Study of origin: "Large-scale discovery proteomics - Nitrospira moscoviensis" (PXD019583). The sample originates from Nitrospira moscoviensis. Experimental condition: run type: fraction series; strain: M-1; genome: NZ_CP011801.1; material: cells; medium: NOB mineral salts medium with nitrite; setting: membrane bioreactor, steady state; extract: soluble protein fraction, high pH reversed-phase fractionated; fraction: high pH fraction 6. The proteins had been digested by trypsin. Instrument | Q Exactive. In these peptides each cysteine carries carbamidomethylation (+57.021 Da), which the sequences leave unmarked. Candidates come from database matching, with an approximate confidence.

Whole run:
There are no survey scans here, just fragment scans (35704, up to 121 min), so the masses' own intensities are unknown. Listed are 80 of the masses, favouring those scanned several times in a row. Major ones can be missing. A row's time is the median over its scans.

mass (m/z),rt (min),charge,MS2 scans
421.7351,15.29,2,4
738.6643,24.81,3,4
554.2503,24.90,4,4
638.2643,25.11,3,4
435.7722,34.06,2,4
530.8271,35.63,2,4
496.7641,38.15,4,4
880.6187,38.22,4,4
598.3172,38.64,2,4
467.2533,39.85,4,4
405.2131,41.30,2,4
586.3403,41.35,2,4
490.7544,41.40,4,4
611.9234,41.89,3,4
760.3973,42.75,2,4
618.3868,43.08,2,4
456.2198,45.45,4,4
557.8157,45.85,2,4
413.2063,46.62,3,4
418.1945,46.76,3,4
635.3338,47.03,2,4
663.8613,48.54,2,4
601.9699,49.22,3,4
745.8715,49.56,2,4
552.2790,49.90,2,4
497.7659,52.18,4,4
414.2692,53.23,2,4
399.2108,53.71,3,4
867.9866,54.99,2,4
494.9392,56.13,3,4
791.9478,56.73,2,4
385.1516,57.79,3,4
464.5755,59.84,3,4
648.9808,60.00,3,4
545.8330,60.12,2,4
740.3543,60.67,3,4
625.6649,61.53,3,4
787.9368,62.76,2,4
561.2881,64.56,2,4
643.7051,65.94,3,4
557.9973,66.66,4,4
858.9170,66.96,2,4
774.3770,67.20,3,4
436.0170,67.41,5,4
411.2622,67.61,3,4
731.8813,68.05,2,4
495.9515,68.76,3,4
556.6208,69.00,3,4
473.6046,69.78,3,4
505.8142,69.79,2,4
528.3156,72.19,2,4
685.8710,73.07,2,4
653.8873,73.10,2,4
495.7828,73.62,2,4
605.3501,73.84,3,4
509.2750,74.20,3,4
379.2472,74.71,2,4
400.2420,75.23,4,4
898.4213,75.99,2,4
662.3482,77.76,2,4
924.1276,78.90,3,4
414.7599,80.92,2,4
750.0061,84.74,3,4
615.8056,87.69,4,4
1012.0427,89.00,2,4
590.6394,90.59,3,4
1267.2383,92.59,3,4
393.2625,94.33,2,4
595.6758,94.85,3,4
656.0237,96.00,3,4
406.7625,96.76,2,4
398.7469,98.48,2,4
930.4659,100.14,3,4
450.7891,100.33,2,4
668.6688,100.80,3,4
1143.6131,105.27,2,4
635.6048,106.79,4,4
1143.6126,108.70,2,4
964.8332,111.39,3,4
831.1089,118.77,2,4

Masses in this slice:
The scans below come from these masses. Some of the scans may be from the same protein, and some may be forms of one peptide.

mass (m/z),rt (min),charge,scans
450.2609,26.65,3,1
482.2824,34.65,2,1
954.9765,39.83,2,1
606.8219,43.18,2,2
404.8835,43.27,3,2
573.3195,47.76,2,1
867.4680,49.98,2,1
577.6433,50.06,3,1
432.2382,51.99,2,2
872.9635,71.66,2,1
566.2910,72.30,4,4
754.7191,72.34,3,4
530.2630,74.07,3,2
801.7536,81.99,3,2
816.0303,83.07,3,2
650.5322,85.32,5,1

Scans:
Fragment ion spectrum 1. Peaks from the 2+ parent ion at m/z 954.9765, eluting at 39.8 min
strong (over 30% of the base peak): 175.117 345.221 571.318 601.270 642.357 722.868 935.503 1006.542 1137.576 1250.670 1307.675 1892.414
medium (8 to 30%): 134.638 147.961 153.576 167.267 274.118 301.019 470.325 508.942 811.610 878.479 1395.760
Putative IDs:
* FSGATHGLMAGHVAPEAVR at M+1, almost certain
From: Dihydroxy-acid dehydratase (ilvD, A0A0K2GGT9)
Annotated peaks:
1307.675 → y13
571.318 → y5
1137.576 → y11
642.357 → y6
935.503 → y9
1006.542 → y10
175.117 → y1
722.868 → y14^2+
601.270 → b6
1250.670 → y12
345.221 → y3
878.479 → y8
274.118 → b3-H2O

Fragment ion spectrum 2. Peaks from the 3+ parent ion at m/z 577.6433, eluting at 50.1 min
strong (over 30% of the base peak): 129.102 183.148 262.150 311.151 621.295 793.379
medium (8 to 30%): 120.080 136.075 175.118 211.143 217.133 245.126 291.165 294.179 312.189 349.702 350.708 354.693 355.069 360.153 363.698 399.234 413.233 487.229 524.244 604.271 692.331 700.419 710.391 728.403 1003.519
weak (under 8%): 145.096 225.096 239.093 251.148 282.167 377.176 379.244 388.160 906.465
Putative IDs:
* KIHSYVPITAPFDSR, almost certain
From: Putative Heavy metal efflux system, membrane fusion protein (NITMOv2_2615, A0A0K2GDK0)
Annotated peaks:
262.150 → y2
621.295 → y5
793.379 → y7
183.148 → internal-PI-CO
311.151 → y5^2+
413.233 → b7^2+
728.403 → b6
692.331 → y6
294.179 → internal-PIT-H2O
136.075 → immonium Y
524.244 → y4
175.118 → y1
211.143 → internal-PI
360.153 → y3-NH3
487.229 → internal-HSYV
1003.519 → y9
710.391 → b6-H2O
312.189 → internal-PIT
120.080 → immonium F
604.271 → y5-NH3
245.126 → y2-NH3
225.096 → internal-HS
377.176 → y3
251.148 → internal-IH
906.465 → y8
379.244 → b3
388.160 → internal-HSY

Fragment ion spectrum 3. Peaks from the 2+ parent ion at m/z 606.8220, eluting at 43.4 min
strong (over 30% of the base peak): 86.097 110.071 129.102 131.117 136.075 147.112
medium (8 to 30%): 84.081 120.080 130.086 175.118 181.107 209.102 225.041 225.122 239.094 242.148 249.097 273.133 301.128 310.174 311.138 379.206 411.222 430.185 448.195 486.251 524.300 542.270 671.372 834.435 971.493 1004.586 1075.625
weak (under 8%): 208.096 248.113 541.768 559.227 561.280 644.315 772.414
Putative IDs:
* LQHYFLTYK, almost certain
From: inorganic diphosphatase (ppa, A0A0K2GBL8)
Annotated peaks:
110.071 → immonium H
86.097 → immonium L/I
129.102 → y1-H2O
147.112 → y1
136.075 → immonium Y
130.086 → y1-NH3
301.128 → internal-HY
310.174 → y2
120.080 → immonium F
84.081 → immonium K-NH3
486.251 → y7^2+
379.206 → b3
834.435 → y6
411.222 → y3
273.133 → internal-HY-CO
671.372 → y5
242.148 → b2
225.122 → b2-NH3
542.270 → b4
971.493 → y7
311.138 → internal-YF
448.195 → internal-HYF
524.300 → y4
561.280 → internal-HYFL
541.768 → y8-NH3^2+

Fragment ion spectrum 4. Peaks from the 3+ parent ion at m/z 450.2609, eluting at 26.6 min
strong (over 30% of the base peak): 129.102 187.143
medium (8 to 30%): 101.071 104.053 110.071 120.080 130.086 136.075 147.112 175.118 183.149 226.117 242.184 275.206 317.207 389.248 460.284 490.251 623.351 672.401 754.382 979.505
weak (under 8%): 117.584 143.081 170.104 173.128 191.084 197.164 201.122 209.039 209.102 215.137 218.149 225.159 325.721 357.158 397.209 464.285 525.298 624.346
Putative IDs:
* KLKPQMYATIR, almost certain
From: Putative Heavy metal efflux system, membrane fusion protein (NITMOv2_2615, A0A0K2GDK0)
Annotated peaks:
175.118 → y1
460.284 → y4
136.075 → immonium Y
623.351 → y5
979.505 → y8
754.382 → y6
389.248 → y3
104.053 → immonium M
490.251 → y8^2+
242.184 → b2
101.071 → immonium Q
225.159 → b2-NH3
357.158 → internal-PQM

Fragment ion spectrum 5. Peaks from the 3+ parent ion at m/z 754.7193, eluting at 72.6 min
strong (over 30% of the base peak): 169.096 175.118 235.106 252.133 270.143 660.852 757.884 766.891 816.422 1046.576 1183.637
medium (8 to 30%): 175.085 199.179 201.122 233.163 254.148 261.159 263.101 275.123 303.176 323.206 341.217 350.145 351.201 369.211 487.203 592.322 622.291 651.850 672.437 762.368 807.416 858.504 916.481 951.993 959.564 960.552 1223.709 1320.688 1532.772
Putative IDs:
* DFPATVVPDHHSTADITALVR, almost certain
From: Putative Heavy metal efflux system, membrane fusion protein (NITMOv2_2615, A0A0K2GDK0)
Annotated peaks:
766.891 → y14^2+
235.106 → a2
1046.576 → y10
169.096 → internal-PA
660.852 → y12^2+
757.884 → y14-H2O^2+
270.143 → internal-PAT
1183.637 → y11
252.133 → internal-PAT-H2O
175.118 → y1
816.422 → y15^2+
369.211 → internal-PATV
1532.772 → y14
916.481 → y17^2+
672.437 → y6
592.322 → y11^2+
275.123 → internal-HH
201.122 → internal-TV
263.101 → b2
951.993 → y18^2+
858.504 → y8
350.145 → internal-PDH
1320.688 → y12
651.850 → y12-H2O^2+
807.416 → y15-H2O^2+
487.203 → internal-PDHH

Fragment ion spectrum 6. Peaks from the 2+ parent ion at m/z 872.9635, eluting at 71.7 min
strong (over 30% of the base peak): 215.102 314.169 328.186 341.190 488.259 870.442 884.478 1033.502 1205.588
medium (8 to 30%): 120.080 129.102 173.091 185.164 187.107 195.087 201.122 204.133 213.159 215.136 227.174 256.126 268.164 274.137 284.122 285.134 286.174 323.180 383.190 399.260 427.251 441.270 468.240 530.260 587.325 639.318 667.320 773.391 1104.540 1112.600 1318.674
Putative IDs:
* VDVLLTAYPGEVFHGK, almost certain
From: Putative Heavy metal efflux system, membrane fusion protein (NITMOv2_2615, A0A0K2GDK0)
Annotated peaks:
870.442 → y8
314.169 → b3
341.190 → y3
215.102 → b2
328.186 → internal-DVL
1205.588 → y11
488.259 → y4
1033.502 → y9
1104.540 → y10
213.159 → internal-VL
427.251 → b4
667.320 → internal-PGEVFH
441.270 → internal-DVLL
1318.674 → y12
286.174 → a3
587.325 → y5
383.190 → internal-PGEV
187.107 → a2
285.134 → internal-FH
185.164 → internal-VL-CO
284.122 → internal-PGE
227.174 → internal-LL
399.260 → a4
195.087 → internal-HG
215.136 → internal-LT
120.080 → immonium F
323.180 → y3-H2O
204.133 → y2
129.102 → y1-H2O
530.260 → internal-PGEVF
773.391 → y7
173.091 → internal-TA

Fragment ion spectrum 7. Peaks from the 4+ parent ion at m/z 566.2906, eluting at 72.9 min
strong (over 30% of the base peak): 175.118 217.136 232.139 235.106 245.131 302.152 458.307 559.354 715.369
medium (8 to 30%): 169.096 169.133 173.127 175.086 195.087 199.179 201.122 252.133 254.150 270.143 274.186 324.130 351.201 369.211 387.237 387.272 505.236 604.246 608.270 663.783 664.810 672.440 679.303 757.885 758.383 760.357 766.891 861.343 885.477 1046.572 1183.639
Same neutral mass as scan 5, in a different charge state and at about the same time. Shared peaks include that scan's y1, y6, y10, y11 and y14^2+.
Putative IDs:
* DFPATVVPDHHSTADITALVR, highly likely
From: Putative Heavy metal efflux system, membrane fusion protein (NITMOv2_2615, A0A0K2GDK0)
Annotated peaks:
235.106 → a2
458.307 → y4
559.354 → y5
175.118 → y1
1046.572 → y10
270.143 → internal-PAT
369.211 → internal-PATV
252.133 → internal-PAT-H2O
387.272 → y3
766.891 → y14^2+
758.383 → y14-NH3^2+
672.440 → y6
757.885 → y14-H2O^2+
1183.639 → y11
274.186 → y2

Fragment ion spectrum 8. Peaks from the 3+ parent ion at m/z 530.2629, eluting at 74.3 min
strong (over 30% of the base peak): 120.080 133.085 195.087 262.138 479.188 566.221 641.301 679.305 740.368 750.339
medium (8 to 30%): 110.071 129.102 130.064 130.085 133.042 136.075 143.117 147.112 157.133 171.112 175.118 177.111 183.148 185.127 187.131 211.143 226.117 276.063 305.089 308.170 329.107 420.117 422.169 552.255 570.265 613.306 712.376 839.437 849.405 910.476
Putative IDs:
* GHLFDAVVALSGCDK, almost certain
From: Dihydroxy-acid dehydratase (ilvD, A0A0K2GGT9)
Annotated peaks:
566.221 → y5
740.368 → b7
641.301 → b6
479.188 → y4
679.305 → y6
750.339 → y7
120.080 → immonium F
262.138 → y2
195.087 → b2
308.170 → b3
129.102 → y1-H2O
147.112 → y1
849.405 → y8
157.133 → internal-AL-CO
171.112 → internal-AV
143.117 → internal-AV-CO
712.376 → a7
110.071 → immonium H
422.169 → y3
133.042 → immonium C(cam)
839.437 → b8
305.089 → internal-SGC
420.117 → internal-SGCD
185.127 → internal-AL
552.255 → b5-H2O
613.306 → a6
570.265 → b5
130.085 → y1-NH3
276.063 → internal-CD
910.476 → b9

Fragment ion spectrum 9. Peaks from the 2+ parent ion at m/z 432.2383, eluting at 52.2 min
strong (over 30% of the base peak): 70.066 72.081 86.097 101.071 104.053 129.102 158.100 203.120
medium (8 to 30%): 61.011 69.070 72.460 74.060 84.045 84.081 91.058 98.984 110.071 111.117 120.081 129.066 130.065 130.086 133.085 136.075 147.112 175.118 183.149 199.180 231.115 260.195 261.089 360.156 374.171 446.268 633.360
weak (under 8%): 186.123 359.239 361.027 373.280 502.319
Putative IDs:
* MVMELLK, almost certain
From: Dihydroxy-acid dehydratase (ilvD, A0A0K2GGT9)
Annotated peaks:
86.097 → immonium L/I
104.053 → immonium M
203.120 → a2
129.102 → y1-H2O
72.081 → immonium V
147.112 → y1
84.081 → immonium K-NH3
261.089 → internal-ME
374.171 → internal-MEL
260.195 → y2
130.086 → y1-NH3
633.360 → y5
231.115 → b2
84.045 → immonium E-H2O
360.156 → internal-VME
502.319 → y4
373.280 → y3

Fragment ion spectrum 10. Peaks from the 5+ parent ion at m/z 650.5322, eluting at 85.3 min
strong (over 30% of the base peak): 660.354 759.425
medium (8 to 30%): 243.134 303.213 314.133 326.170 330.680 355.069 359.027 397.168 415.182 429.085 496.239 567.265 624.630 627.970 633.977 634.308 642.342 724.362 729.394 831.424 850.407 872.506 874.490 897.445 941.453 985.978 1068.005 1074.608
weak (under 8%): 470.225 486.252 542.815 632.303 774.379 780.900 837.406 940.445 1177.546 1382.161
Putative IDs:
* AHPWHGVSMGDKAPDIVTAYIEIVPTDTVK at M+1, about even
From: inorganic diphosphatase (ppa, A0A0K2GBL8), if the peptide is right
Annotated peaks:
660.354 → y6
759.425 → y7
985.978 → b19^2+
330.680 → y6^2+
314.133 → internal-PTD
415.182 → internal-PTDT
326.170 → internal-PDI
634.308 → b18^3+ 13C
850.407 → b16^2+
243.134 → internal-IE
567.265 → b16^3+
872.506 → y8
941.453 → b18-H2O^2+
642.342 → y6-H2O
633.977 → b18^3+

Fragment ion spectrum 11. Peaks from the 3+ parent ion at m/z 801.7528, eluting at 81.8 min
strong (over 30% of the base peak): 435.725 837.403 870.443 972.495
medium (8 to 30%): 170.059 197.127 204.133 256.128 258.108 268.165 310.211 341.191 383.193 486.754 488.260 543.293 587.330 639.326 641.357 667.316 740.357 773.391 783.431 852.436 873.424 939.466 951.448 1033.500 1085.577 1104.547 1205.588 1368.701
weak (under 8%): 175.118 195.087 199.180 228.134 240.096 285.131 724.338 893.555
Compared with scan 6, the neutral mass is about 658.32 Da heavier. The peaks in common include scan 6's y3, y4, y5, y7, y8, y9, y10 and y11. Shifted by that mass: scan 6's b2 to 873.424 (b8 here), b3 to 972.495 (b9 here), b4 to 1085.577 (b10 here).
Putative IDs:
* SSVEQKVDVLLTAYPGEVFHGK, almost certain
From: Putative Heavy metal efflux system, membrane fusion protein (NITMOv2_2615, A0A0K2GDK0)
Annotated peaks:
870.443 → y8
972.495 → b9
435.725 → y8^2+
341.191 → y3
1085.577 → b10
667.316 → internal-PGEVFH
873.424 → b8
488.260 → y4
773.391 → y7
1033.500 → y9
256.128 → b3-H2O
1104.547 → y10
204.133 → y2
641.357 → b12-H2O^2+
1205.588 → y11
587.330 → y5
543.293 → b10^2+
258.108 → internal-EQ
852.436 → y8-H2O
486.754 → b9^2+
383.193 → internal-PGEV
240.096 → internal-EQ-H2O
285.131 → internal-FH
195.087 → internal-HG

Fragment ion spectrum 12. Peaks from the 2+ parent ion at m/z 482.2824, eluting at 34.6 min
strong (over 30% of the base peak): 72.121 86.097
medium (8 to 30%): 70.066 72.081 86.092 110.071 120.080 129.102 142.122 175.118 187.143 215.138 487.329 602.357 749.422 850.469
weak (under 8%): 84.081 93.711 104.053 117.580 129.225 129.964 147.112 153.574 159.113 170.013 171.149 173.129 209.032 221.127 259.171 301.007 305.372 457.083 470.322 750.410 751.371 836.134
Putative IDs:
* ITFDIAKR, almost certain
From: Dihydroxy-acid dehydratase (ilvD, A0A0K2GGT9)
Annotated peaks:
86.097 → immonium L/I
120.080 → immonium F
187.143 → a2
175.118 → y1
749.422 → y6
487.329 → y4
215.138 → b2
602.357 → y5
850.469 → y7
84.081 → immonium K-NH3

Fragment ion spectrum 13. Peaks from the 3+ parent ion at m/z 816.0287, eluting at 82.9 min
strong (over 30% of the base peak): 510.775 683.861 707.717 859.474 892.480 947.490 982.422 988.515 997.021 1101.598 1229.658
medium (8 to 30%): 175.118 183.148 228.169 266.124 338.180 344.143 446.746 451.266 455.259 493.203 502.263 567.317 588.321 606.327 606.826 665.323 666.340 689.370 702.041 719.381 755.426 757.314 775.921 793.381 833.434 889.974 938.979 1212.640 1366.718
Putative IDs:
* FSNYCPVYYGLVPQTYCGEK at M+1, about even
* FSN(+0.98)YCPVYYGLVPQTYCGEK, less likely
From: inorganic diphosphatase (ppa, A0A0K2GBL8), if the peptide is right
Annotated peaks under the best match:
982.422 → y8
757.314 → y6
493.203 → y4

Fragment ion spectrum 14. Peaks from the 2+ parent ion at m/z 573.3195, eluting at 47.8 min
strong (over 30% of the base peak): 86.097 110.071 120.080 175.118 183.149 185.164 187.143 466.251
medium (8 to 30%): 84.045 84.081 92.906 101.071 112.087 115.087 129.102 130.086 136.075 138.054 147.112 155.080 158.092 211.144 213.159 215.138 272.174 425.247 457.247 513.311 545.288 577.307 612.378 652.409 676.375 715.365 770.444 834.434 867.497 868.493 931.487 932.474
Putative IDs:
* TIPGTVM(+15.99)ALAR, almost certain
From: Dihydroxy-acid dehydratase (ilvD, A0A0K2GGT9)
Annotated peaks:
86.097 → immonium L/I
187.143 → a2
466.251 → y9^2+
175.118 → y1
183.149 → internal-IP-CO
155.080 → internal-PG
868.493 → y9-CH4SO 13C
867.497 → y9-CH4SO
834.434 → y8
457.247 → y9-H2O^2+
215.138 → b2
211.144 → internal-IP
112.087 → immonium R-NH3
770.444 → y8-CH4SO
931.487 → y9
513.311 → y5-CH4SO
676.375 → y6
158.092 → y1-NH3
577.307 → y5
612.378 → y6-CH4SO

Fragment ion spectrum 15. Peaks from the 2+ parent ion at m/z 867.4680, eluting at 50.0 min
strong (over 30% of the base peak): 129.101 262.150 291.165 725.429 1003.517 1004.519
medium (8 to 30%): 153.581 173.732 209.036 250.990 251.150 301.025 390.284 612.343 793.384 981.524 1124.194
Putative IDs:
* KIHSYVPITAPFDSR at M+3, about even
From: Putative Heavy metal efflux system, membrane fusion protein (NITMOv2_2615, A0A0K2GDK0), if the peptide is right
Annotated peaks:
1004.519 → y9 13C
1003.517 → y9
262.150 → y2
793.384 → y7

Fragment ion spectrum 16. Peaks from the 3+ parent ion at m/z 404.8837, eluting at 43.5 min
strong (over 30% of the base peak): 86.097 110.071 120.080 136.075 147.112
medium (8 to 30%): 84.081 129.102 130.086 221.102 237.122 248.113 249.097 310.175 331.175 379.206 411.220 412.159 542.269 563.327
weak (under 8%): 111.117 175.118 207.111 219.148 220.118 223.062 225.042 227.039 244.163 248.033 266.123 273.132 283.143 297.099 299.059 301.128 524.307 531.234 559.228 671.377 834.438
The same neutral mass as scan 3, at another charge and at about the same time. Recurring here: scan 3's b3, b4, y1, y2, y3, y4, y5 and y6.
Putative IDs:
* LQHYFLTYK, almost certain
From: inorganic diphosphatase (ppa, A0A0K2GBL8)
Annotated peaks:
86.097 → immonium L/I
136.075 → immonium Y
120.080 → immonium F
147.112 → y1
110.071 → immonium H
129.102 → y1-H2O
84.081 → immonium K-NH3
130.086 → y1-NH3
310.175 → y2
411.220 → y3
379.206 → b3
542.269 → b4
301.128 → internal-HY
834.438 → y6
524.307 → y4
671.377 → y5
266.123 → internal-QH
273.132 → internal-HY-CO

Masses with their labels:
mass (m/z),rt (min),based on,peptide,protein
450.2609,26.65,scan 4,KLKPQMYATIR,"Putative Heavy metal efflux system, membrane fusion protein (A0A0K2GDK0)"
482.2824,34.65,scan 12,ITFDIAKR,ilvD
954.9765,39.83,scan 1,FSGATHGLMAGHVAPEAVR at M+1,ilvD
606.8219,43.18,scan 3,LQHYFLTYK,ppa
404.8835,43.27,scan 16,LQHYFLTYK,ppa
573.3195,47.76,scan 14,TIPGTVM(+15.99)ALAR,ilvD
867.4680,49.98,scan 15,KIHSYVPITAPFDSR at M+3 (uncertain),"Putative Heavy metal efflux system, membrane fusion protein (A0A0K2GDK0), if the peptide is right"
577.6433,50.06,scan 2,KIHSYVPITAPFDSR,"Putative Heavy metal efflux system, membrane fusion protein (A0A0K2GDK0)"
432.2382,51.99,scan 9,MVMELLK,ilvD
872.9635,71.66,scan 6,VDVLLTAYPGEVFHGK,"Putative Heavy metal efflux system, membrane fusion protein (A0A0K2GDK0)"
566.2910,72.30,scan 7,DFPATVVPDHHSTADITALVR,"Putative Heavy metal efflux system, membrane fusion protein (A0A0K2GDK0)"
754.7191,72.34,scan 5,DFPATVVPDHHSTADITALVR,"Putative Heavy metal efflux system, membrane fusion protein (A0A0K2GDK0)"
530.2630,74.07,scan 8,GHLFDAVVALSGCDK,ilvD
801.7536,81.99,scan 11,SSVEQKVDVLLTAYPGEVFHGK,"Putative Heavy metal efflux system, membrane fusion protein (A0A0K2GDK0)"
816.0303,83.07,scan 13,FSNYCPVYYGLVPQTYCGEK at M+1 (only a guess),"ppa, if the peptide is right"
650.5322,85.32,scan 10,AHPWHGVSMGDKAPDIVTAYIEIVPTDTVK at M+1 (uncertain),"ppa, if the peptide is right"

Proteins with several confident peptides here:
- Scans 1, 8, 9, 12 and 14: 5 peptides of Dihydroxy-acid dehydratase (ilvD, A0A0K2GGT9). These scans cover residues 113-138, 240-246, 472-490 and 503-510 of its 557 residues.
- Scans 2, 4, 5, 6, 7 and 11: 5 peptides of Putative Heavy metal efflux system, membrane fusion protein (NITMOv2_2615, A0A0K2GDK0). These scans cover residues 115-135, 240-254, 305-326 and 353-363 of its 442 residues. Scan 15 may belong here too.